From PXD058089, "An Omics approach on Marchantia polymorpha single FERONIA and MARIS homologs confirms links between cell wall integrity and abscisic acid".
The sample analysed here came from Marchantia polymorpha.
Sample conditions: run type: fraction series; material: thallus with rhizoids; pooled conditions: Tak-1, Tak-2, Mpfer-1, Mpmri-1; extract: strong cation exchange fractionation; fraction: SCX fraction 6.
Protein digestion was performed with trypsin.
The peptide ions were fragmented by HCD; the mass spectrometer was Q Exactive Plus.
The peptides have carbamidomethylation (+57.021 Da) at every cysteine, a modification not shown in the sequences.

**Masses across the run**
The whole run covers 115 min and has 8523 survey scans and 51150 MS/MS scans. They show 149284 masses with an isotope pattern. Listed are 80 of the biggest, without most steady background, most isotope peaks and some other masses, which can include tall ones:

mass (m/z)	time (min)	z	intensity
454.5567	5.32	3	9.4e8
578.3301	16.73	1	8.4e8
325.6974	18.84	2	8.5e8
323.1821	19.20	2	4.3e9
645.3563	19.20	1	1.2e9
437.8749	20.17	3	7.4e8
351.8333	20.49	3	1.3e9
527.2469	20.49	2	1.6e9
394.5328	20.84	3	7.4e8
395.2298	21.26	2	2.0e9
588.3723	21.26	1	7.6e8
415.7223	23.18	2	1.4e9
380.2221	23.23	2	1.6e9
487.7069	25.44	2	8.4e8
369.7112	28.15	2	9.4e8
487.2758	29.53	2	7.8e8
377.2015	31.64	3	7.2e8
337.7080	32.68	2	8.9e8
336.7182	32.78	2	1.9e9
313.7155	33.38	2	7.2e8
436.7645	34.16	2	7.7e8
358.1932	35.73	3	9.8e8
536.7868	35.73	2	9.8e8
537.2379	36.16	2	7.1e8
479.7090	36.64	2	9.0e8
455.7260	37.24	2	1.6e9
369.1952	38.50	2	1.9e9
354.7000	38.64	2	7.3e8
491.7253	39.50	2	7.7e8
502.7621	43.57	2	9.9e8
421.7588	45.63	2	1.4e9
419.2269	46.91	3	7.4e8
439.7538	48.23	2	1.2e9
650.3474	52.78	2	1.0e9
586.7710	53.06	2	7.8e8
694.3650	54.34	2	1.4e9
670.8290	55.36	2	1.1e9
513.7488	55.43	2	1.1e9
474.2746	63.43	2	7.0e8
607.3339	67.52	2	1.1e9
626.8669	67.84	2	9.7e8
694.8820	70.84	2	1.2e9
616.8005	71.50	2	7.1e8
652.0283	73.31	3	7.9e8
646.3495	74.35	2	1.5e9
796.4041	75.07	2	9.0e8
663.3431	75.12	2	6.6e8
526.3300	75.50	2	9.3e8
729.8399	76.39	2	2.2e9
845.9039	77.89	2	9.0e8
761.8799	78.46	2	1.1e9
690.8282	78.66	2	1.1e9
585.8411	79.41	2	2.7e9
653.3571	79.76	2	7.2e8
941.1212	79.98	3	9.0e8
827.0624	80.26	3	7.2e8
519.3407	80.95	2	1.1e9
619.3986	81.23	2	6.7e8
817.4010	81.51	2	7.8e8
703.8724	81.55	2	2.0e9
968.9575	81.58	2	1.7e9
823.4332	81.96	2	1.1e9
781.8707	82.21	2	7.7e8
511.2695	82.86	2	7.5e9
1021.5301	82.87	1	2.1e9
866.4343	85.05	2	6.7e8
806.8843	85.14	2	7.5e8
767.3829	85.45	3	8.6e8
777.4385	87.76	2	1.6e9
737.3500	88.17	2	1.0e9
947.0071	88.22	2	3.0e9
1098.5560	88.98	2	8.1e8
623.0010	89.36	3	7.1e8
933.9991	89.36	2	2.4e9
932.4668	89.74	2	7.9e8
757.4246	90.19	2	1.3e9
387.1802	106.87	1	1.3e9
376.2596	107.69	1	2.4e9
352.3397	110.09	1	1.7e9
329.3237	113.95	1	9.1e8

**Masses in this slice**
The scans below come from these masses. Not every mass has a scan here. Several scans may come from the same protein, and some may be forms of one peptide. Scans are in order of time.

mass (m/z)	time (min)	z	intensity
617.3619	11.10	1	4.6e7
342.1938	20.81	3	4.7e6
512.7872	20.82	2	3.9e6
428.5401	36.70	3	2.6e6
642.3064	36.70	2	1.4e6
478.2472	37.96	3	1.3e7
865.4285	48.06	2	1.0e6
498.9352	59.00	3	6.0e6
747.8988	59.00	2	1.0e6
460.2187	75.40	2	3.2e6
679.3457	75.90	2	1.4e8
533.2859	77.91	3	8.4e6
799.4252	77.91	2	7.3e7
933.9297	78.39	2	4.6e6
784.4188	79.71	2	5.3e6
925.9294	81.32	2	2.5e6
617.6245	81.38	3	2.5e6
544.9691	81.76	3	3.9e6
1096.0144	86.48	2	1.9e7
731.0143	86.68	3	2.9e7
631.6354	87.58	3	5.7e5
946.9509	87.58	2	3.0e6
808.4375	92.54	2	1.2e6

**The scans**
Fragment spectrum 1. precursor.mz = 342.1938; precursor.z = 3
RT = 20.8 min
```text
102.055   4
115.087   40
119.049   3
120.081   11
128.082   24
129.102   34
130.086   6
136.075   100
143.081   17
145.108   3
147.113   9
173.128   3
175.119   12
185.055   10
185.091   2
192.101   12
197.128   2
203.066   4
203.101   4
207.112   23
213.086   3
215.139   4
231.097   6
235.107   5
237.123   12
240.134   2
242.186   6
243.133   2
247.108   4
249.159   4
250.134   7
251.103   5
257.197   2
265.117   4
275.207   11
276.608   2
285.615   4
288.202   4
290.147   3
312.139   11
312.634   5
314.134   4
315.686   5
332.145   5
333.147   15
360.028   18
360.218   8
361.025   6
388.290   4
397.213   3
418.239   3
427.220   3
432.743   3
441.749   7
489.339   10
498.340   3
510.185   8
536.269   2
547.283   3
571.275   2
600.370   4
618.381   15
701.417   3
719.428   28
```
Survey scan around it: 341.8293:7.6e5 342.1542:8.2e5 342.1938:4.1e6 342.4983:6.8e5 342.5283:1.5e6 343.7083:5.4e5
Peptide: AAYTETLKK
Estimated probability: 99%
Source protein: a variant or close relative of phosphoenolpyruvate carboxykinase (ATP) (AXG93_3556s1140, A0A176WIR7)
Annotated peaks:
```text
102.055   4 E immonium
115.087   40 a(2)
119.049   3 unknown
120.081   11 unknown
128.082   24 unknown
129.102   34 y(1)-H2O
130.086   6 y(1)-NH3
136.075   100 Y immonium
143.081   17 b(2)
145.108   3 unknown
147.113   9 y(1)
173.128   3 unknown
175.119   12 unknown
185.055   10 unknown
185.091   2 unknown
192.101   12 unknown
197.128   2 internal-TL-H2O
203.066   4 unknown
203.101   4 internal-TE-CO
207.112   23 internal-AY-CO
213.086   3 internal-TE-H2O
215.139   4 internal-TL
231.097   6 internal-TE
235.107   5 internal-AY
237.123   12 internal-YT-CO
240.134   2 unknown
242.186   6 internal-LK
243.133   2 unknown
247.108   4 internal-YT-H2O
249.159   4 unknown
250.134   7 unknown
251.103   5 unknown
257.197   2 y(2)-H2O
265.117   4 internal-YT
275.207   11 y(2)
276.608   2 unknown
285.615   4 unknown
288.202   4 unknown
290.147   3 unknown
312.139   11 unknown
312.634   5 unknown
314.134   4 internal-TET-H2O
315.686   5 unknown
332.145   5 internal-TET
333.147   15 unknown
360.028   18 unknown
360.218   8 y(6)++
361.025   6 unknown
388.290   4 y(3)
397.213   3 unknown
418.239   3 unknown
427.220   3 unknown
432.743   3 y(7)-H2O++
441.749   7 y(7)++
489.339   10 y(4)
498.340   3 unknown
510.185   8 unknown
536.269   2 unknown
547.283   3 unknown
571.275   2 unknown
600.370   4 y(5)-H2O
618.381   15 y(5)
701.417   3 y(6)-H2O
719.428   28 y(6)
```

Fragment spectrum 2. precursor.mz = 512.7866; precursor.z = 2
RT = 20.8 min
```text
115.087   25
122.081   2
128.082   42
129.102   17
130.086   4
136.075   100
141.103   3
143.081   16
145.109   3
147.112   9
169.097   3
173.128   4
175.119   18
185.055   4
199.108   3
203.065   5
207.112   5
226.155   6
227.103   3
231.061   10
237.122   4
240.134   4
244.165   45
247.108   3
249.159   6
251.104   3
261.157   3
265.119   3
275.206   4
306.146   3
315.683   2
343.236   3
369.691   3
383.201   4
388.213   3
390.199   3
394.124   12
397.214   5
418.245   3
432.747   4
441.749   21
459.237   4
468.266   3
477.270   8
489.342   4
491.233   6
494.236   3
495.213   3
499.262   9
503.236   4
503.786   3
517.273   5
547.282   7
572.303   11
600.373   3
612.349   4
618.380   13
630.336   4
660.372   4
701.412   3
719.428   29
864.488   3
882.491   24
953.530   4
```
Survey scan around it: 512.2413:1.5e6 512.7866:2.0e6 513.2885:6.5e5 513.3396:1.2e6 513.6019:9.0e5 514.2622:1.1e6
The same neutral mass as scan 1, in a different charge state and at about the same time. Recurring here: that scan's b(2), y(1), y(2), y(4), y(5), y(6) and y(7)++.
Peptide: AAYTETLKK
Estimated probability: 99%
Source protein: a variant or close relative of phosphoenolpyruvate carboxykinase (ATP) (AXG93_3556s1140, A0A176WIR7)
Annotated peaks:
```text
115.087   25 a(2)
122.081   2 unknown
128.082   42 unknown
129.102   17 y(1)-H2O
130.086   4 y(1)-NH3
136.075   100 Y immonium
141.103   3 unknown
143.081   16 b(2)
145.109   3 unknown
147.112   9 y(1)
169.097   3 unknown
173.128   4 unknown
175.119   18 unknown
185.055   4 unknown
199.108   3 unknown
203.065   5 unknown
207.112   5 unknown
226.155   6 unknown
227.103   3 unknown
231.061   10 unknown
237.122   4 internal-YT-CO
240.134   4 unknown
244.165   45 unknown
247.108   3 internal-YT-H2O
249.159   6 unknown
251.104   3 unknown
261.157   3 unknown
265.119   3 internal-YT
275.206   4 y(2)
306.146   3 b(3)
315.683   2 unknown
343.236   3 internal-TLK
369.691   3 unknown
383.201   4 unknown
388.213   3 unknown
390.199   3 unknown
394.124   12 unknown
397.214   5 unknown
418.245   3 unknown
432.747   4 y(7)-H2O++
441.749   21 y(7)++
459.237   4 unknown
468.266   3 y(8)-H2O++
477.270   8 y(8)++
489.342   4 y(4)
491.233   6 unknown
494.236   3 unknown
495.213   3 unknown
499.262   9 unknown
503.236   4 unknown
503.786   3 precursor-H2O++
517.273   5 unknown
547.282   7 unknown
572.303   11 unknown
600.373   3 y(5)-H2O
612.349   4 unknown
618.380   13 y(5)
630.336   4 unknown
660.372   4 unknown
701.412   3 y(6)-H2O
719.428   29 y(6)
864.488   3 y(7)-H2O
882.491   24 y(7)
953.530   4 y(8)
```

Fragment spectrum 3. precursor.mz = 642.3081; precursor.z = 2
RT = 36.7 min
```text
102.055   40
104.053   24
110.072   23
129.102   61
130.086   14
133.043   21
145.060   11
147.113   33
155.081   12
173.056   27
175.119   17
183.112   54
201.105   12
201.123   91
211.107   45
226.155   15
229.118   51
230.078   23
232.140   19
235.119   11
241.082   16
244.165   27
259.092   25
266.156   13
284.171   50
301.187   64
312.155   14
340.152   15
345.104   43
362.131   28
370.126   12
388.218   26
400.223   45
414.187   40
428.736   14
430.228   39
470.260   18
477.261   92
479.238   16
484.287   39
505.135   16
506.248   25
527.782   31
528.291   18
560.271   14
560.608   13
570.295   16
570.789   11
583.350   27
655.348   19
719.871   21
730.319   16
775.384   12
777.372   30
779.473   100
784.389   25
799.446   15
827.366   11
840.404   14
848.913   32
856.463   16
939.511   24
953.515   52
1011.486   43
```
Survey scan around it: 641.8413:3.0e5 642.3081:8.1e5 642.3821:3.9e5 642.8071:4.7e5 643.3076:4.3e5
Peptide: DGGDCPVVSIHK
Estimated probability: 99%
Source protein: Tubby C-terminal domain-containing protein (AXG93_3040s1160, A0A176VZR2)
Annotated peaks:
```text
102.055   40 unknown
104.053   24 unknown
110.072   23 H immonium
129.102   61 y(1)-H2O
130.086   14 y(1)-NH3
133.043   21 C(cam) immonium
145.060   11 a(2)
147.113   33 y(1)
155.081   12 unknown
173.056   27 b(2)
175.119   17 unknown
183.112   54 unknown
201.105   12 unknown
201.123   91 unknown
211.107   45 unknown
226.155   15 unknown
229.118   51 unknown
230.078   23 b(3)
232.140   19 unknown
235.119   11 unknown
241.082   16 unknown
244.165   27 unknown
259.092   25 unknown
266.156   13 unknown
284.171   50 y(2)
301.187   64 unknown
312.155   14 unknown
340.152   15 unknown
345.104   43 b(4)
362.131   28 unknown
370.126   12 unknown
388.218   26 unknown
400.223   45 unknown
414.187   40 unknown
428.736   14 unknown
430.228   39 unknown
470.260   18 y(8)++
477.261   92 unknown
479.238   16 unknown
484.287   39 y(4)
505.135   16 b(5)
506.248   25 unknown
527.782   31 unknown
528.291   18 unknown
560.271   14 unknown
560.608   13 unknown
570.295   16 unknown
570.789   11 unknown
583.350   27 y(5)
655.348   19 unknown
719.871   21 unknown
730.319   16 unknown
775.384   12 unknown
777.372   30 unknown
779.473   100 y(7)
784.389   25 unknown
799.446   15 unknown
827.366   11 unknown
840.404   14 unknown
848.913   32 unknown
856.463   16 unknown
939.511   24 y(8)
953.515   52 unknown
1011.486   43 unknown
```

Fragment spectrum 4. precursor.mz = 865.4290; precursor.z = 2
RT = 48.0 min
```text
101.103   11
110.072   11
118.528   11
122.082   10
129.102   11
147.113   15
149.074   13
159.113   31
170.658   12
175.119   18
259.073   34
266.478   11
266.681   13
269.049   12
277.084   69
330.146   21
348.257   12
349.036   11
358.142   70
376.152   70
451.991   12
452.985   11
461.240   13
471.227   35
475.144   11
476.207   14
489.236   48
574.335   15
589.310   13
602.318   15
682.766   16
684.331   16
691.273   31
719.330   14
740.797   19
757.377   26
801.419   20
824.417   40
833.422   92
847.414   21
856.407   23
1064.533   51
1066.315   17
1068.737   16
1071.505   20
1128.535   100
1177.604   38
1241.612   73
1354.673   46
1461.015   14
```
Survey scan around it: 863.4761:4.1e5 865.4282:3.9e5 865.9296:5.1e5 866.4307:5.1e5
Peptide: EM[Oxidation]VILGTQYAGEM[Oxidation]KK
Estimated probability: 90%
Source protein: phosphoenolpyruvate carboxykinase (ATP) (AXG93_3556s1140, A0A176WIR7)
Annotated peaks:
```text
101.103   11 unknown
110.072   11 unknown
118.528   11 unknown
122.082   10 unknown
129.102   11 y(1)-H2O
147.113   15 y(1)
149.074   13 unknown
159.113   31 unknown
170.658   12 unknown
175.119   18 unknown
259.073   34 b(2)-H2O
266.478   11 unknown
266.681   13 unknown
269.049   12 unknown
277.084   69 b(2)
330.146   21 unknown
348.257   12 unknown
349.036   11 unknown
358.142   70 b(3)-H2O
376.152   70 b(3)
451.991   12 unknown
452.985   11 unknown
461.240   13 a(4)
471.227   35 b(4)-H2O
475.144   11 unknown
476.207   14 unknown
489.236   48 b(4)
574.335   15 unknown
589.310   13 unknown
602.318   15 b(5)
682.766   16 unknown
684.331   16 unknown
691.273   31 unknown
719.330   14 unknown
740.797   19 unknown
757.377   26 unknown
801.419   20 unknown
824.417   40 unknown
833.422   92 precursor-CH4SO++
847.414   21 unknown
856.407   23 unknown
1064.533   51 y(10)-CH4SO
1066.315   17 unknown
1068.737   16 unknown
1071.505   20 y(9)
1128.535   100 y(10)
1177.604   38 unknown
1241.612   73 y(11)
1354.673   46 unknown
1461.015   14 unknown
```

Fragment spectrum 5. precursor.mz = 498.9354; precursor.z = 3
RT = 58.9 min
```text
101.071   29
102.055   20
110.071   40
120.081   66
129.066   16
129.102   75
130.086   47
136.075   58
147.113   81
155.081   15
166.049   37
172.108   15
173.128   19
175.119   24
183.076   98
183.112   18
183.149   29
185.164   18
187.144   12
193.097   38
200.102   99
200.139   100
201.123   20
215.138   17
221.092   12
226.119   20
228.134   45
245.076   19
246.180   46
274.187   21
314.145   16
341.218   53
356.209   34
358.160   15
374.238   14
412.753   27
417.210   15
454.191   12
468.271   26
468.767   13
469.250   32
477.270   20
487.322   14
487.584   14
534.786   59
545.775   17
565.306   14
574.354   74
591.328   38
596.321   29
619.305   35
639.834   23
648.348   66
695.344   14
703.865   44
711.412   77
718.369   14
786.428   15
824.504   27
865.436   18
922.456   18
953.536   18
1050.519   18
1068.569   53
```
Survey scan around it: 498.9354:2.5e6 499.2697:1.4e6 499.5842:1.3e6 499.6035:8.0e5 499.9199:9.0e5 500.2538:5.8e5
Peptide: AQNLDELHSLQVK
Estimated probability: 99%
Source protein: phosphoenolpyruvate carboxykinase (ATP) (AXG93_3556s1140, A0A176WIR7)
Annotated peaks:
```text
101.071   29 Q immonium
102.055   20 E immonium
110.071   40 H immonium
120.081   66 unknown
129.066   16 unknown
129.102   75 y(1)-H2O
130.086   47 y(1)-NH3
136.075   58 unknown
147.113   81 y(1)
155.081   15 unknown
166.049   37 unknown
172.108   15 a(2)
173.128   19 internal-SL-CO
175.119   24 unknown
183.076   98 b(2)-NH3
183.112   18 internal-SL-H2O
183.149   29 unknown
185.164   18 unknown
187.144   12 unknown
193.097   38 unknown
200.102   99 b(2)
200.139   100 internal-NL-CO
201.123   20 internal-SL
215.138   17 unknown
221.092   12 unknown
226.119   20 unknown
228.134   45 internal-NL
245.076   19 internal-DE
246.180   46 y(2)
274.187   21 unknown
314.145   16 b(3)
341.218   53 internal-LQV
356.209   34 y(6)++
358.160   15 internal-LDE
374.238   14 y(3)
412.753   27 y(7)++
417.210   15 unknown
454.191   12 unknown
468.271   26 y(8)-H2O++
468.767   13 unknown
469.250   32 unknown
477.270   20 y(8)++
487.322   14 y(4)
487.584   14 unknown
534.786   59 y(9)++
545.775   17 unknown
565.306   14 unknown
574.354   74 y(5)
591.328   38 y(10)++
596.321   29 unknown
619.305   35 unknown
639.834   23 y(11)-NH3++
648.348   66 y(11)++
695.344   14 unknown
703.865   44 y(12)-NH3++
711.412   77 y(6)
718.369   14 unknown
786.428   15 unknown
824.504   27 unknown
865.436   18 unknown
922.456   18 unknown
953.536   18 y(8)
1050.519   18 unknown
1068.569   53 y(9)
```

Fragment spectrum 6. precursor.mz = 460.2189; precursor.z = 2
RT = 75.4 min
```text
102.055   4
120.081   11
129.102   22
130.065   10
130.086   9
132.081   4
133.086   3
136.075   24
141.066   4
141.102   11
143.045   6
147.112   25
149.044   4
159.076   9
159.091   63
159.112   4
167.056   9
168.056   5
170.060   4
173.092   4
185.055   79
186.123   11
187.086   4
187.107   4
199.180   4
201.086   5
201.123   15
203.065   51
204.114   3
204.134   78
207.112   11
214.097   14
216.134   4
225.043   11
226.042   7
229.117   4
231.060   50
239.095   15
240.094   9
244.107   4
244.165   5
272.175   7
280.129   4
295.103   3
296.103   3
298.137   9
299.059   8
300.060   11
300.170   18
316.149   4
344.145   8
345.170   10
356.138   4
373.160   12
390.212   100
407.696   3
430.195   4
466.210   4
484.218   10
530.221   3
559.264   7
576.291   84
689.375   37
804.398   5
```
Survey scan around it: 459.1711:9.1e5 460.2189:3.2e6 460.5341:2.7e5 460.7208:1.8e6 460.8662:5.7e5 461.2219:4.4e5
Peptide: DDLWWGK
Estimated probability: 99%
Source protein: phosphoenolpyruvate carboxykinase (ATP) (AXG93_3556s1140, A0A176WIR7)
Annotated peaks:
```text
102.055   4 unknown
120.081   11 unknown
129.102   22 y(1)-H2O
130.065   10 unknown
130.086   9 y(1)-NH3
132.081   4 unknown
133.086   3 unknown
136.075   24 unknown
141.066   4 unknown
141.102   11 unknown
143.045   6 unknown
147.112   25 y(1)
149.044   4 unknown
159.076   9 unknown
159.091   63 W immonium
159.112   4 unknown
167.056   9 unknown
168.056   5 unknown
170.060   4 unknown
173.092   4 unknown
185.055   79 unknown
186.123   11 y(2)-H2O
187.086   4 unknown
187.107   4 y(2)-NH3
199.180   4 unknown
201.086   5 unknown
201.123   15 internal-DL-CO
203.065   51 a(2)
204.114   3 unknown
204.134   78 y(2)
207.112   11 unknown
214.097   14 unknown
216.134   4 unknown
225.043   11 unknown
226.042   7 unknown
229.117   4 internal-DL
231.060   50 b(2)
239.095   15 unknown
240.094   9 unknown
244.107   4 internal-WG
244.165   5 unknown
272.175   7 internal-LW-CO
280.129   4 unknown
295.103   3 unknown
296.103   3 unknown
298.137   9 unknown
299.059   8 unknown
300.060   11 unknown
300.170   18 internal-LW
316.149   4 a(3)
344.145   8 b(3)
345.170   10 unknown
356.138   4 unknown
373.160   12 unknown
390.212   100 y(3)
407.696   3 unknown
430.195   4 unknown
466.210   4 unknown
484.218   10 unknown
530.221   3 b(4)
559.264   7 y(4)-NH3
576.291   84 y(4)
689.375   37 y(5)
804.398   5 y(6)
```

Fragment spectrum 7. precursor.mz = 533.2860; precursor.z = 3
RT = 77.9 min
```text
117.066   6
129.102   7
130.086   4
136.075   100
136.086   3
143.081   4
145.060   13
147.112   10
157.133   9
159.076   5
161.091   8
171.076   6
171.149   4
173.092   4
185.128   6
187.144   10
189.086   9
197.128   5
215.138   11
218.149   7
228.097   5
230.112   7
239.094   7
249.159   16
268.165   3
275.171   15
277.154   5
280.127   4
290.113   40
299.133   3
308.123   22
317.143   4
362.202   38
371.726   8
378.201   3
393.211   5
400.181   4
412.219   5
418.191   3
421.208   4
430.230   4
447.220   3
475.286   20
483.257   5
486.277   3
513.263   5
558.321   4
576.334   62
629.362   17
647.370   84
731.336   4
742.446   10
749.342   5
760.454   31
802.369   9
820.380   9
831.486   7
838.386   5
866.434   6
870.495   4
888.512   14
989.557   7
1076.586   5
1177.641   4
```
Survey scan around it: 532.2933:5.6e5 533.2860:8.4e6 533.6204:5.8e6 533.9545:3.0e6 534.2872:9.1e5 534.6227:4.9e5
Peptide: GSYITSTGALATLSGAK
Estimated probability: 99%
Source protein: a variant or close relative of phosphoenolpyruvate carboxykinase (ATP) (AXG93_3556s1140, A0A176WIR7)
Annotated peaks:
```text
117.066   6 a(2)
129.102   7 y(1)-H2O
130.086   4 y(1)-NH3
136.075   100 Y immonium
136.086   3 unknown
143.081   4 unknown
145.060   13 b(2)
147.112   10 y(1)
157.133   9 internal-AL-CO
159.076   5 internal-TG
161.091   8 internal-TS-CO
171.076   6 internal-TS-H2O
171.149   4 unknown
173.092   4 y(4)-NH3++
185.128   6 internal-AL
187.144   10 internal-IT-CO
189.086   9 internal-TS
197.128   5 internal-IT-H2O
215.138   11 internal-IT
218.149   7 y(2)
228.097   5 unknown
230.112   7 internal-TGA
239.094   7 unknown
249.159   16 internal-YI-CO
268.165   3 unknown
275.171   15 y(3)
277.154   5 internal-YI
280.127   4 a(3)
290.113   40 b(3)-H2O
299.133   3 unknown
308.123   22 b(3)
317.143   4 internal-STGA
362.202   38 y(4)
371.726   8 y(8)-H2O++
378.201   3 internal-YIT
393.211   5 a(4)
400.181   4 unknown
412.219   5 unknown
418.191   3 unknown
421.208   4 b(4)
430.230   4 unknown
447.220   3 unknown
475.286   20 y(5)
483.257   5 unknown
486.277   3 y(11)-H2O++
513.263   5 unknown
558.321   4 y(6)-H2O
576.334   62 y(6)
629.362   17 y(7)-H2O
647.370   84 y(7)
731.336   4 unknown
742.446   10 y(8)-H2O
749.342   5 b(8)-H2O
760.454   31 y(8)
802.369   9 unknown
820.380   9 b(9)-H2O
831.486   7 y(9)
838.386   5 b(9)
866.434   6 unknown
870.495   4 y(10)-H2O
888.512   14 y(10)
989.557   7 y(11)
1076.586   5 y(12)
1177.641   4 y(13)
```

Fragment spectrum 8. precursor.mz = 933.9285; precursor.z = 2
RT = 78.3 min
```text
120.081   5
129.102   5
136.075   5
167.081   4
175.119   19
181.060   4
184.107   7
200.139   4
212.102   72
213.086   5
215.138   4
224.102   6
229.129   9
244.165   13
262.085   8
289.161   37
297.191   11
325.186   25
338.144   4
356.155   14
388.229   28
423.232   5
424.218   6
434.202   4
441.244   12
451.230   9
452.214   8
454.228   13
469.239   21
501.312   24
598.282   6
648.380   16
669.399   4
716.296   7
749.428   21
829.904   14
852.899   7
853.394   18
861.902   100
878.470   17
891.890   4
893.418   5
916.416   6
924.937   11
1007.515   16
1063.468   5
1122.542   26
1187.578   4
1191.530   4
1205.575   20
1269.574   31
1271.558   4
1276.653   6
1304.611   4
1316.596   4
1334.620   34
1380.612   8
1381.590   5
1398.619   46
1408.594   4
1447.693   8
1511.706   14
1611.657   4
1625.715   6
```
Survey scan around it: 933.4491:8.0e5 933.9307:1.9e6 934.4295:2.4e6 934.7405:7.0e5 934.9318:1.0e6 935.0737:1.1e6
Peptide: GSPNIEM[Oxidation]DEETFLVNR
Estimated probability: 99%
Source protein: phosphoenolpyruvate carboxykinase (ATP) (AXG93_3556s1140, A0A176WIR7)
Annotated peaks:
```text
120.081   5 F immonium
129.102   5 unknown
136.075   5 unknown
167.081   4 unknown
175.119   19 y(1)
181.060   4 unknown
184.107   7 internal-PN-CO
200.139   4 unknown
212.102   72 internal-PN
213.086   5 unknown
215.138   4 unknown
224.102   6 b(3)-H2O
229.129   9 unknown
244.165   13 unknown
262.085   8 unknown
289.161   37 y(2)
297.191   11 unknown
325.186   25 internal-PNI
338.144   4 b(4)-H2O
356.155   14 b(4)
388.229   28 y(3)
423.232   5 unknown
424.218   6 unknown
434.202   4 unknown
441.244   12 a(5)
451.230   9 b(5)-H2O
452.214   8 b(5)-NH3
454.228   13 internal-PNIE
469.239   21 b(5)
501.312   24 y(4)
598.282   6 b(6)
648.380   16 y(5)
669.399   4 unknown
716.296   7 unknown
749.428   21 y(6)
829.904   14 y(14)-CH4SO++
852.899   7 y(14)-H2O++
853.394   18 y(14)-NH3++
861.902   100 y(14)++
878.470   17 y(7)
891.890   4 unknown
893.418   5 unknown
916.416   6 unknown
924.937   11 unknown
1007.515   16 y(8)
1063.468   5 unknown
1122.542   26 y(9)
1187.578   4 unknown
1191.530   4 unknown
1205.575   20 y(10)-CH4SO
1269.574   31 y(10)
1271.558   4 unknown
1276.653   6 unknown
1304.611   4 unknown
1316.596   4 unknown
1334.620   34 y(11)-CH4SO
1380.612   8 y(11)-H2O
1381.590   5 y(11)-NH3
1398.619   46 y(11)
1408.594   4 unknown
1447.693   8 y(12)-CH4SO
1511.706   14 y(12)
1611.657   4 unknown
1625.715   6 unknown
```

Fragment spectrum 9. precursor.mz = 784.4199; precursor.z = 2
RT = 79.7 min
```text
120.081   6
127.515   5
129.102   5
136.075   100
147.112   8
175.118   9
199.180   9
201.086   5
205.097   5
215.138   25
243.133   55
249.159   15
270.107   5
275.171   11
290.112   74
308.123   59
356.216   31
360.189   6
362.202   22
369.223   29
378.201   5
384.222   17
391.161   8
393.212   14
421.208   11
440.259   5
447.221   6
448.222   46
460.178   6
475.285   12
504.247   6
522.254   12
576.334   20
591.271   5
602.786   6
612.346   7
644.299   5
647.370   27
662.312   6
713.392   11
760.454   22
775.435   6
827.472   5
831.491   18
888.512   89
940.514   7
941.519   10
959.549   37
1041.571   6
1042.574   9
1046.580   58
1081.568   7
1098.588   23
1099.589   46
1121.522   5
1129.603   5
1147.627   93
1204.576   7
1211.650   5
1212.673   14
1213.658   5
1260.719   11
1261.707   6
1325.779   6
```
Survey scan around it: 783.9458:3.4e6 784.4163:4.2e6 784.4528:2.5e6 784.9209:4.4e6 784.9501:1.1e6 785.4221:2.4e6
Peptide: GSYITSAGALATLSGAK
Estimated probability: 99%
Source protein: phosphoenolpyruvate carboxykinase (ATP) (AXG93_3556s1140, A0A176WIR7)
Annotated peaks:
```text
120.081   6 unknown
127.515   5 unknown
129.102   5 y(1)-H2O
136.075   100 Y immonium
147.112   8 y(1)
175.118   9 unknown
199.180   9 unknown
201.086   5 unknown
205.097   5 unknown
215.138   25 internal-IT
243.133   55 unknown
249.159   15 unknown
270.107   5 unknown
275.171   11 y(3)
290.112   74 b(3)-H2O
308.123   59 b(3)
356.216   31 unknown
360.189   6 internal-YIT-H2O
362.202   22 y(4)
369.223   29 unknown
378.201   5 internal-YIT
384.222   17 unknown
391.161   8 unknown
393.212   14 a(4)
421.208   11 b(4)
440.259   5 unknown
447.221   6 unknown
448.222   46 unknown
460.178   6 unknown
475.285   12 y(5)
504.247   6 b(5)-H2O
522.254   12 b(5)
576.334   20 y(6)
591.271   5 b(6)-H2O
602.786   6 unknown
612.346   7 unknown
644.299   5 unknown
647.370   27 y(7)
662.312   6 b(7)-H2O
713.392   11 unknown
760.454   22 y(8)
775.435   6 unknown
827.472   5 unknown
831.491   18 y(9)
888.512   89 y(10)
940.514   7 unknown
941.519   10 unknown
959.549   37 y(11)
1041.571   6 unknown
1042.574   9 unknown
1046.580   58 y(12)
1081.568   7 unknown
1098.588   23 unknown
1099.589   46 unknown
1121.522   5 unknown
1129.603   5 unknown
1147.627   93 y(13)
1204.576   7 unknown
1211.650   5 unknown
1212.673   14 unknown
1213.658   5 unknown
1260.719   11 y(14)
1261.707   6 unknown
1325.779   6 unknown
```
Apparently also in the isolation window: IELIGTNLTTAAPPR, charge 2, m/z 783.95; its peaks: y(1) 175.12, b(2) 243.13, b(3) 356.22, y(3) 369.22, y(4) 440.26, y(6) 612.35, y(7) 713.39, y(9) 940.51, y(10) 1041.57, y(11) 1098.59

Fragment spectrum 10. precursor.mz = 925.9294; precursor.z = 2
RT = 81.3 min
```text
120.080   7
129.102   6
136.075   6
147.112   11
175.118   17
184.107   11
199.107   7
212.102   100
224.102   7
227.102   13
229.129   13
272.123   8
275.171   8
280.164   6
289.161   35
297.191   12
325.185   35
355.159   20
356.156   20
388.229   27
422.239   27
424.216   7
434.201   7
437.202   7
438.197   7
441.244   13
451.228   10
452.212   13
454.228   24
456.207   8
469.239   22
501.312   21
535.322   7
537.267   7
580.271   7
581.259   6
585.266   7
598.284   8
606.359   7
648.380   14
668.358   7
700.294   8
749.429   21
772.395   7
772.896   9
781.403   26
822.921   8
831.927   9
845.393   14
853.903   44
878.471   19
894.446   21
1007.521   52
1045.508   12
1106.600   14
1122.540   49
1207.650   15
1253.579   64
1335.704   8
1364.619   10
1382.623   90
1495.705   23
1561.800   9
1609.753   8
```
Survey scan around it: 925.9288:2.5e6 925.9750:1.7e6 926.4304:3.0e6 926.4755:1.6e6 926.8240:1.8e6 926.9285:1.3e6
Against scan 8, the neutral mass is about 16.00 Da lighter. Recurring here: that scan's y(2), y(3), y(4), y(5), y(6), y(7), y(8) and y(9). Moved by the same mass, divided by the ion's charge: that scan's y(10) to 1253.58, y(11) to 1382.62, y(12) to 1495.71, y(14)++ to 853.90.
Peptide: GSPNIEMDEETFLVNR
Estimated probability: 99%
Source protein: phosphoenolpyruvate carboxykinase (ATP) (AXG93_3556s1140, A0A176WIR7)
Annotated peaks:
```text
120.080   7 F immonium
129.102   6 unknown
136.075   6 unknown
147.112   11 unknown
175.118   17 y(1)
184.107   11 internal-PN-CO
199.107   7 unknown
212.102   100 internal-PN
224.102   7 b(3)-H2O
227.102   13 unknown
229.129   13 unknown
272.123   8 unknown
275.171   8 unknown
280.164   6 unknown
289.161   35 y(2)
297.191   12 unknown
325.185   35 internal-PNI
355.159   20 unknown
356.156   20 b(4)
388.229   27 y(3)
422.239   27 unknown
424.216   7 unknown
434.201   7 unknown
437.202   7 unknown
438.197   7 unknown
441.244   13 a(5)
451.228   10 b(5)-H2O
452.212   13 b(5)-NH3
454.228   24 internal-PNIE
456.207   8 unknown
469.239   22 b(5)
501.312   21 y(4)
535.322   7 unknown
537.267   7 unknown
580.271   7 b(6)-H2O
581.259   6 b(6)-NH3
585.266   7 internal-PNIEM
598.284   8 b(6)
606.359   7 unknown
648.380   14 y(5)
668.358   7 unknown
700.294   8 internal-PNIEMD
749.429   21 y(6)
772.395   7 unknown
772.896   9 unknown
781.403   26 unknown
822.921   8 unknown
831.927   9 unknown
845.393   14 y(14)-NH3++
853.903   44 y(14)++
878.471   19 y(7)
894.446   21 unknown
1007.521   52 y(8)
1045.508   12 unknown
1106.600   14 unknown
1122.540   49 y(9)
1207.650   15 unknown
1253.579   64 y(10)
1335.704   8 unknown
1364.619   10 y(11)-H2O
1382.623   90 y(11)
1495.705   23 y(12)
1561.800   9 unknown
1609.753   8 y(13)
```
Apparently also in the isolation window: TSTPEQTVICQAIFQK, charge 2, m/z 925.97; its peaks: y(1) 147.11, y(2) 275.17, y(3) 422.24, y(4) 535.32, y(5) 606.36, y(7) 894.45, y(9) 1106.60, y(10) 1207.65, y(11) 1335.70, y(13) 1561.80

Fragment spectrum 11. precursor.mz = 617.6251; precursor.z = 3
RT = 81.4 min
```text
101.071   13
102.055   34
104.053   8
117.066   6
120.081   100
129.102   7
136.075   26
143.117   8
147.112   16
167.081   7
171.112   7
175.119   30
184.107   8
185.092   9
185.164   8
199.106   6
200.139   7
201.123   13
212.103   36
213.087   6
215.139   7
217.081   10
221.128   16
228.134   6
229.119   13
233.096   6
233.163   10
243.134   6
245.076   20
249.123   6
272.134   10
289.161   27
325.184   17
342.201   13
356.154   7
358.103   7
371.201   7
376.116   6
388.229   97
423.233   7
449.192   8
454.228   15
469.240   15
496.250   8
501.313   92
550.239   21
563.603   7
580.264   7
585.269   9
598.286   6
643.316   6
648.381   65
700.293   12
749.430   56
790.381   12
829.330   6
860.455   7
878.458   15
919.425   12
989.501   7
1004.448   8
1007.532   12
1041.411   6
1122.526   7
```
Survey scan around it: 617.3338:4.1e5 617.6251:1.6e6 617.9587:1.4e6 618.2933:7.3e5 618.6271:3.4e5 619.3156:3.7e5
The same neutral mass as scan 10, in a different charge state and at about the same time. Recurring here: scan 10's b(5), b(6), y(1), y(2), y(3), y(4), y(5) and y(6).
Peptide: GSPNIEMDEETFLVNR
Estimated probability: 99%
Source protein: phosphoenolpyruvate carboxykinase (ATP) (AXG93_3556s1140, A0A176WIR7)
Annotated peaks:
```text
101.071   13 unknown
102.055   34 E immonium
104.053   8 M immonium
117.066   6 a(2)
120.081   100 F immonium
129.102   7 unknown
136.075   26 unknown
143.117   8 unknown
147.112   16 unknown
167.081   7 internal-SP-H2O
171.112   7 unknown
175.119   30 y(1)
184.107   8 internal-PN-CO
185.092   9 internal-SP
185.164   8 unknown
199.106   6 unknown
200.139   7 internal-NI-CO
201.123   13 unknown
212.103   36 internal-PN
213.087   6 unknown
215.139   7 internal-IE-CO
217.081   10 internal-DE-CO
221.128   16 internal-TF-CO
228.134   6 internal-NI
229.119   13 unknown
233.096   6 unknown
233.163   10 unknown
243.134   6 internal-IE
245.076   20 internal-DE
249.123   6 internal-TF
272.134   10 y(2)-NH3
289.161   27 y(2)
325.184   17 internal-PNI
342.201   13 unknown
356.154   7 b(4)
358.103   7 unknown
371.201   7 y(3)-NH3
376.116   6 internal-EMD
388.229   97 y(3)
423.233   7 unknown
449.192   8 unknown
454.228   15 internal-PNIE
469.240   15 b(5)
496.250   8 unknown
501.313   92 y(4)
550.239   21 unknown
563.603   7 unknown
580.264   7 unknown
585.269   9 internal-PNIEM
598.286   6 b(6)
643.316   6 unknown
648.381   65 y(5)
700.293   12 internal-PNIEMD
749.430   56 y(6)
790.381   12 unknown
829.330   6 unknown
860.455   7 y(7)-H2O
878.458   15 unknown
919.425   12 unknown
989.501   7 y(8)-H2O
1004.448   8 unknown
1007.532   12 unknown
1041.411   6 unknown
1122.526   7 unknown
```

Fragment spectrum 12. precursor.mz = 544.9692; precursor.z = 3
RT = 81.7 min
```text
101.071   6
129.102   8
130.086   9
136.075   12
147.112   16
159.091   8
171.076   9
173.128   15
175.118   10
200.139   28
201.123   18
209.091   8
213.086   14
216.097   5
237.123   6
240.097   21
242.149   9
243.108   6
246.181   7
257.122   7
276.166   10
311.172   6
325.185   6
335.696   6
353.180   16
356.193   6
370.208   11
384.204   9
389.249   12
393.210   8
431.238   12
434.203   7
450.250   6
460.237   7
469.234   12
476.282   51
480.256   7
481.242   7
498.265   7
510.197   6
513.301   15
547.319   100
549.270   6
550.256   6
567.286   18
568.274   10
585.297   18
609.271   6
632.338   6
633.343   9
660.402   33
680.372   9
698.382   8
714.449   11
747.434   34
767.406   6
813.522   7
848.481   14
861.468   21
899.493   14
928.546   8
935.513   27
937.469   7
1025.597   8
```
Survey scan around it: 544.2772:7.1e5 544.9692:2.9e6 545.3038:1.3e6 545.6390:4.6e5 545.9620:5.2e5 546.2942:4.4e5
Peptide: QQLQSISTSLASLTR
Estimated probability: 99%
Source protein: phosphoenolpyruvate carboxykinase (ATP) (AXG93_3556s1140, A0A176WIR7)
Annotated peaks:
```text
101.071   6 a(1)
129.102   8 unknown
130.086   9 unknown
136.075   12 unknown
147.112   16 unknown
159.091   8 unknown
171.076   9 unknown
173.128   15 internal-SI-CO
175.118   10 y(1)
200.139   28 unknown
201.123   18 internal-SI
209.091   8 unknown
213.086   14 unknown
216.097   5 internal-QS
237.123   6 unknown
240.097   21 b(2)-NH3
242.149   9 internal-QL
243.108   6 unknown
246.181   7 unknown
257.122   7 b(2)
276.166   10 y(2)
311.172   6 unknown
325.185   6 unknown
335.696   6 unknown
353.180   16 b(3)-NH3
356.193   6 unknown
370.208   11 b(3)
384.204   9 unknown
389.249   12 y(3)
393.210   8 unknown
431.238   12 unknown
434.203   7 unknown
450.250   6 unknown
460.237   7 unknown
469.234   12 unknown
476.282   51 y(4)
480.256   7 b(4)-H2O
481.242   7 b(4)-NH3
498.265   7 b(4)
510.197   6 unknown
513.301   15 unknown
547.319   100 y(5)
549.270   6 unknown
550.256   6 unknown
567.286   18 b(5)-H2O
568.274   10 b(5)-NH3
585.297   18 b(5)
609.271   6 unknown
632.338   6 unknown
633.343   9 unknown
660.402   33 y(6)
680.372   9 b(6)-H2O
698.382   8 b(6)
714.449   11 unknown
747.434   34 y(7)
767.406   6 b(7)-H2O
813.522   7 unknown
848.481   14 y(8)
861.468   21 unknown
899.493   14 unknown
928.546   8 unknown
935.513   27 y(9)
937.469   7 unknown
1025.597   8 unknown
```
Apparently also in the isolation window: YTGGMVPDVNQIIVK, charge 3, m/z 545.29; its peaks: y(1) 147.11, y(2) 246.18, b(5) 510.20, b(6) 609.27, y(6) 714.45, y(7) 813.52, y(8) 928.55, y(9) 1025.60

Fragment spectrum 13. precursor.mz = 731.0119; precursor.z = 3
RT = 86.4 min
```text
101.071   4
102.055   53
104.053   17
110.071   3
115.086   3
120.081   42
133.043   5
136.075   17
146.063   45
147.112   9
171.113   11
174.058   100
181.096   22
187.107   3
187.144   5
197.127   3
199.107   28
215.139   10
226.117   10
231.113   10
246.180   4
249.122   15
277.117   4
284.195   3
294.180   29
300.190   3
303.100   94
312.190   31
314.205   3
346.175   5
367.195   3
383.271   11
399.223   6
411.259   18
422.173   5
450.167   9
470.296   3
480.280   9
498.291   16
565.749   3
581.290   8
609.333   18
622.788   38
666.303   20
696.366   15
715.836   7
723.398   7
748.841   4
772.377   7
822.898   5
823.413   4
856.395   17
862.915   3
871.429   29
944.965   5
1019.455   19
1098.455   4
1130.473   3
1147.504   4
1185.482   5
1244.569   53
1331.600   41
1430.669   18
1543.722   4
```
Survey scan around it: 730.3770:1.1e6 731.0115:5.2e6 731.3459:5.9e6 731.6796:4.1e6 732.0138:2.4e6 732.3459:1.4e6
Peptide: [Acetyl]-MEFPTIVSPQYCSPEHVK
Estimated probability: 99%
Source protein: Tubby C-terminal domain-containing protein (AXG93_3040s1160, A0A176VZR2)
Annotated peaks:
```text
101.071   4 Q immonium
102.055   53 E immonium
104.053   17 M immonium
110.071   3 H immonium
115.086   3 unknown
120.081   42 F immonium
133.043   5 C(cam) immonium
136.075   17 Y immonium
146.063   45 a(1)
147.112   9 y(1)
171.113   11 internal-PT-CO
174.058   100 b(1)
181.096   22 internal-PT-H2O
187.107   3 internal-VS
187.144   5 internal-TI-CO
197.127   3 internal-TI-H2O
199.107   28 internal-PT
215.139   10 internal-TI
226.117   10 internal-PQ
231.113   10 unknown
246.180   4 y(2)
249.122   15 internal-EF-CO
277.117   4 internal-EF
284.195   3 unknown
294.180   29 internal-PTI-H2O
300.190   3 internal-IVS
303.100   94 b(2)
312.190   31 internal-PTI
314.205   3 internal-TIV
346.175   5 internal-FPT
367.195   3 unknown
383.271   11 unknown
399.223   6 unknown
411.259   18 internal-PTIV
422.173   5 a(3)
450.167   9 b(3)
470.296   3 unknown
480.280   9 unknown
498.291   16 internal-PTIVS
565.749   3 y(9)-NH3++
581.290   8 y(15)+++
609.333   18 y(5)
622.788   38 y(10)++
666.303   20 y(11)++
696.366   15 y(6)
715.836   7 y(12)++
723.398   7 unknown
748.841   4 unknown
772.377   7 y(13)++
822.898   5 y(14)++
823.413   4 unknown
856.395   17 y(7)
862.915   3 y(15)-NH3++
871.429   29 y(15)++
944.965   5 y(16)++
1019.455   19 y(8)
1098.455   4 unknown
1130.473   3 unknown
1147.504   4 unknown
1185.482   5 unknown
1244.569   53 y(10)
1331.600   41 y(11)
1430.669   18 y(12)
1543.722   4 unknown
```

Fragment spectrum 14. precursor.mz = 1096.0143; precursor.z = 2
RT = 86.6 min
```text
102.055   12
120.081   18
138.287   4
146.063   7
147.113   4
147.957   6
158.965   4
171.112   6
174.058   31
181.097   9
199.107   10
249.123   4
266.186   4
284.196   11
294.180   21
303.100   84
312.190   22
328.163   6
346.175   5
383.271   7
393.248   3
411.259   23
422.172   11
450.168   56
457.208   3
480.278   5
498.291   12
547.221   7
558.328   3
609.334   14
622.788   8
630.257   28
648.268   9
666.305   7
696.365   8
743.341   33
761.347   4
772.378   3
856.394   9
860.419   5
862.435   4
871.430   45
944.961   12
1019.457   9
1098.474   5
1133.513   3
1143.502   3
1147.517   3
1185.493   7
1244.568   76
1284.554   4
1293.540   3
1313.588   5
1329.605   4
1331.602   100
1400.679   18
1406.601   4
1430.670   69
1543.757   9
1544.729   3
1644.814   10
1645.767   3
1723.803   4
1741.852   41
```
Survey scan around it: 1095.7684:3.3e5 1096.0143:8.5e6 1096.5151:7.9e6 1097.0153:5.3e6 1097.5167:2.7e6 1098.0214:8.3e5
Same neutral mass as scan 13, in a different charge state and at about the same time. Shared peaks include that scan's y(10), y(10)++, y(11), y(11)++, y(12), y(13)++, y(15)++ and y(16)++.
Peptide: [Acetyl]-MEFPTIVSPQYCSPEHVK
Estimated probability: 99%
Source protein: Tubby C-terminal domain-containing protein (AXG93_3040s1160, A0A176VZR2)
Annotated peaks:
```text
102.055   12 E immonium
120.081   18 F immonium
138.287   4 unknown
146.063   7 a(1)
147.113   4 y(1)
147.957   6 unknown
158.965   4 unknown
171.112   6 internal-PT-CO
174.058   31 b(1)
181.097   9 internal-PT-H2O
199.107   10 internal-PT
249.123   4 unknown
266.186   4 unknown
284.196   11 unknown
294.180   21 internal-PTI-H2O
303.100   84 b(2)
312.190   22 internal-PTI
328.163   6 internal-FPT-H2O
346.175   5 internal-FPT
383.271   7 unknown
393.248   3 unknown
411.259   23 internal-PTIV
422.172   11 a(3)
450.168   56 b(3)
457.208   3 unknown
480.278   5 unknown
498.291   12 internal-PTIVS
547.221   7 b(4)
558.328   3 unknown
609.334   14 y(5)
622.788   8 y(10)++
630.257   28 b(5)-H2O
648.268   9 b(5)
666.305   7 y(11)++
696.365   8 y(6)
743.341   33 b(6)-H2O
761.347   4 b(6)
772.378   3 y(13)++
856.394   9 y(7)
860.419   5 b(7)
862.435   4 unknown
871.430   45 y(15)++
944.961   12 y(16)++
1019.457   9 y(8)
1098.474   5 unknown
1133.513   3 unknown
1143.502   3 unknown
1147.517   3 y(9)
1185.493   7 unknown
1244.568   76 y(10)
1284.554   4 unknown
1293.540   3 unknown
1313.588   5 y(11)-H2O
1329.605   4 unknown
1331.602   100 y(11)
1400.679   18 unknown
1406.601   4 unknown
1430.670   69 y(12)
1543.757   9 y(13)
1544.729   3 unknown
1644.814   10 y(14)
1645.767   3 unknown
1723.803   4 unknown
1741.852   41 y(15)
```

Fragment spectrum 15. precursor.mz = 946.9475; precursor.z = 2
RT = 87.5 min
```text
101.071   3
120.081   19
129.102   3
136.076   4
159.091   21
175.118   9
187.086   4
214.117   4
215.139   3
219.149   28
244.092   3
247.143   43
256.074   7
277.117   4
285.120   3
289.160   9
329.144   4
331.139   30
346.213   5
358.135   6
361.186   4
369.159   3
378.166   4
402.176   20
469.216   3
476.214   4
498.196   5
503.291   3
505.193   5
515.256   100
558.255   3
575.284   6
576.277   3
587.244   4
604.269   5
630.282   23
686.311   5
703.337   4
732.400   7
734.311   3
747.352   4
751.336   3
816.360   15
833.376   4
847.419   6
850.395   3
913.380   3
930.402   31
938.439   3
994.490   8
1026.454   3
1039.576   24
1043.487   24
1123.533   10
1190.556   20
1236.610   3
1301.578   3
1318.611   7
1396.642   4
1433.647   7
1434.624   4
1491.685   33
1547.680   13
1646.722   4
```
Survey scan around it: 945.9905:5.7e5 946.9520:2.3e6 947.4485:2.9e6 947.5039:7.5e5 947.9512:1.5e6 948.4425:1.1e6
Peptide: VFVNDQFLNWDPENR
Estimated probability: 99%
Source protein: phosphoenolpyruvate carboxykinase (ATP) (AXG93_3556s1140, A0A176WIR7)
Annotated peaks:
```text
101.071   3 Q immonium
120.081   19 F immonium
129.102   3 unknown
136.076   4 unknown
159.091   21 W immonium
175.118   9 y(1)
187.086   4 unknown
214.117   4 internal-VN
215.139   3 unknown
219.149   28 a(2)
244.092   3 internal-DQ
247.143   43 b(2)
256.074   7 unknown
277.117   4 unknown
285.120   3 unknown
289.160   9 y(2)
329.144   4 internal-VND
331.139   30 unknown
346.213   5 b(3)
358.135   6 internal-NDQ
361.186   4 internal-FVN
369.159   3 unknown
378.166   4 unknown
402.176   20 unknown
469.216   3 unknown
476.214   4 internal-FVND
498.196   5 unknown
503.291   3 unknown
505.193   5 unknown
515.256   100 y(4)
558.255   3 b(5)-NH3
575.284   6 b(5)
576.277   3 unknown
587.244   4 unknown
604.269   5 unknown
630.282   23 y(5)
686.311   5 b(6)-NH3
703.337   4 b(6)
732.400   7 unknown
734.311   3 unknown
747.352   4 unknown
751.336   3 unknown
816.360   15 y(6)
833.376   4 b(7)-NH3
847.419   6 unknown
850.395   3 unknown
913.380   3 y(7)-NH3
930.402   31 y(7)
938.439   3 precursor-NH3++
994.490   8 unknown
1026.454   3 y(8)-NH3
1039.576   24 unknown
1043.487   24 y(8)
1123.533   10 unknown
1190.556   20 y(9)
1236.610   3 unknown
1301.578   3 y(10)-NH3
1318.611   7 y(10)
1396.642   4 unknown
1433.647   7 y(11)
1434.624   4 unknown
1491.685   33 unknown
1547.680   13 y(12)
1646.722   4 unknown
```
Apparently also in the isolation window: SGWAPCIEFDTQGAVTR, charge 2, m/z 947.95; its peaks: b(3) 331.14, b(4) 402.18, y(5) 503.29, y(7) 732.40, y(8) 847.42, y(9) 994.49, y(10) 1123.53, y(11) 1236.61, y(12) 1396.64

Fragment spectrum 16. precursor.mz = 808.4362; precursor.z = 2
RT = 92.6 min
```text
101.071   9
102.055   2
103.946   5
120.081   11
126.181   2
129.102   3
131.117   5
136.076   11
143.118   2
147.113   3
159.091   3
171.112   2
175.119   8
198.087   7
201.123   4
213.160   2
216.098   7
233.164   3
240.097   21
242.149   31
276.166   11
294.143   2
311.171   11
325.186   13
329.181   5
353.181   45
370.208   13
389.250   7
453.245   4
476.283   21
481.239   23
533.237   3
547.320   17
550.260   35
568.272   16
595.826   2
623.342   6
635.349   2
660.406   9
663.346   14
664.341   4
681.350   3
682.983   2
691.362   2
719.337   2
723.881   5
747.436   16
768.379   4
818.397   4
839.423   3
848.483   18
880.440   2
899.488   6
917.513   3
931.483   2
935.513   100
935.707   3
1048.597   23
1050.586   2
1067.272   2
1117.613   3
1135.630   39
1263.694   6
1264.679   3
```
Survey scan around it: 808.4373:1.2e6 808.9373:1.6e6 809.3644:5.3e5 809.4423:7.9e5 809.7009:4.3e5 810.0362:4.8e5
Against scan 12, this peptide measures about 17.03 Da lighter. The peaks in common include scan 12's y(2), y(3), y(4), y(5), y(6), y(7), y(8) and y(9). Moved by the same mass: scan 12's b(2) to 240.10, b(3) to 353.18, b(4) to 481.24, b(5) to 568.27, b(6) to 681.35.
Peptide: [Gln->pyro-Glu]-QQLQSISTSLASLTR
Estimated probability: 99%
Source protein: phosphoenolpyruvate carboxykinase (ATP) (AXG93_3556s1140, A0A176WIR7)
Annotated peaks:
```text
101.071   9 Q immonium
102.055   2 unknown
103.946   5 unknown
120.081   11 unknown
126.181   2 unknown
129.102   3 unknown
131.117   5 unknown
136.076   11 unknown
143.118   2 unknown
147.113   3 unknown
159.091   3 unknown
171.112   2 unknown
175.119   8 y(1)
198.087   7 internal-QS-H2O
201.123   4 internal-SI
213.160   2 unknown
216.098   7 internal-QS
233.164   3 unknown
240.097   21 b(2)
242.149   31 internal-QL
276.166   11 y(2)
294.143   2 unknown
311.171   11 internal-LQS-H2O
325.186   13 a(3)
329.181   5 internal-LQS
353.181   45 b(3)
370.208   13 internal-QLQ
389.250   7 y(3)
453.245   4 a(4)
476.283   21 y(4)
481.239   23 b(4)
533.237   3 unknown
547.320   17 y(5)
550.260   35 b(5)-H2O
568.272   16 b(5)
595.826   2 unknown
623.342   6 y(12)-H2O++
635.349   2 unknown
660.406   9 y(6)
663.346   14 b(6)-H2O
664.341   4 unknown
681.350   3 b(6)
682.983   2 unknown
691.362   2 unknown
719.337   2 unknown
723.881   5 unknown
747.436   16 y(7)
768.379   4 unknown
818.397   4 unknown
839.423   3 unknown
848.483   18 y(8)
880.440   2 unknown
899.488   6 unknown
917.513   3 unknown
931.483   2 unknown
935.513   100 y(9)
935.707   3 unknown
1048.597   23 y(10)
1050.586   2 unknown
1067.272   2 unknown
1117.613   3 y(11)-H2O
1135.630   39 y(11)
1263.694   6 y(12)
1264.679   3 unknown
```

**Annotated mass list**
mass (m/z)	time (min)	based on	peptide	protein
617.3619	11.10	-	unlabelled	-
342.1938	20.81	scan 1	AAYTETLKK	a variant or close relative of phosphoenolpyruvate carboxykinase (ATP) (A0A176WIR7)
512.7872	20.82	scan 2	AAYTETLKK	a variant or close relative of phosphoenolpyruvate carboxykinase (ATP) (A0A176WIR7)
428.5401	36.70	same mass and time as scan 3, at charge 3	DGGDCPVVSIHK	Tubby C-terminal domain-containing protein (A0A176VZR2)
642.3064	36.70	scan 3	DGGDCPVVSIHK	Tubby C-terminal domain-containing protein (A0A176VZR2)
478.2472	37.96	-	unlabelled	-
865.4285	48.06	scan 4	EM[Oxidation]VILGTQYAGEM[Oxidation]KK	phosphoenolpyruvate carboxykinase (ATP) (A0A176WIR7)
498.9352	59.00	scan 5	AQNLDELHSLQVK	phosphoenolpyruvate carboxykinase (ATP) (A0A176WIR7)
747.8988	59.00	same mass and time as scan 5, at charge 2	AQNLDELHSLQVK	phosphoenolpyruvate carboxykinase (ATP) (A0A176WIR7)
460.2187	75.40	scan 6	DDLWWGK	phosphoenolpyruvate carboxykinase (ATP) (A0A176WIR7)
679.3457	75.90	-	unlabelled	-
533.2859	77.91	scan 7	GSYITSTGALATLSGAK	a variant or close relative of phosphoenolpyruvate carboxykinase (ATP) (A0A176WIR7)
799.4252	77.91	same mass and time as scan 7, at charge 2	GSYITSTGALATLSGAK	a variant or close relative of phosphoenolpyruvate carboxykinase (ATP) (A0A176WIR7)
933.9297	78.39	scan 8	GSPNIEM[Oxidation]DEETFLVNR	phosphoenolpyruvate carboxykinase (ATP) (A0A176WIR7)
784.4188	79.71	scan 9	GSYITSAGALATLSGAK	phosphoenolpyruvate carboxykinase (ATP) (A0A176WIR7)
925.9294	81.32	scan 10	GSPNIEMDEETFLVNR	phosphoenolpyruvate carboxykinase (ATP) (A0A176WIR7)
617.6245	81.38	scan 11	GSPNIEMDEETFLVNR	phosphoenolpyruvate carboxykinase (ATP) (A0A176WIR7)
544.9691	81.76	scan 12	QQLQSISTSLASLTR	phosphoenolpyruvate carboxykinase (ATP) (A0A176WIR7)
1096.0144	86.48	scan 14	[Acetyl]-MEFPTIVSPQYCSPEHVK	Tubby C-terminal domain-containing protein (A0A176VZR2)
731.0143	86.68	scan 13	[Acetyl]-MEFPTIVSPQYCSPEHVK	Tubby C-terminal domain-containing protein (A0A176VZR2)
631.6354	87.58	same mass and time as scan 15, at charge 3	VFVNDQFLNWDPENR	phosphoenolpyruvate carboxykinase (ATP) (A0A176WIR7)
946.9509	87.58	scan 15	VFVNDQFLNWDPENR	phosphoenolpyruvate carboxykinase (ATP) (A0A176WIR7)
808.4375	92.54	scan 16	[Gln->pyro-Glu]-QQLQSISTSLASLTR	phosphoenolpyruvate carboxykinase (ATP) (A0A176WIR7)

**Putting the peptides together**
- Scans 1, 2, 4, 5, 6, 7, 8, 9, 10, 11, 12, 15 and 16: 9 peptides of phosphoenolpyruvate carboxykinase (ATP) (AXG93_3556s1140, A0A176WIR7) or of its close relatives.
- Scans 3, 13 and 14: 2 peptides of Tubby C-terminal domain-containing protein (AXG93_3040s1160, A0A176VZR2). These scans cover residues 1-18 and 61-72 of its 203 residues.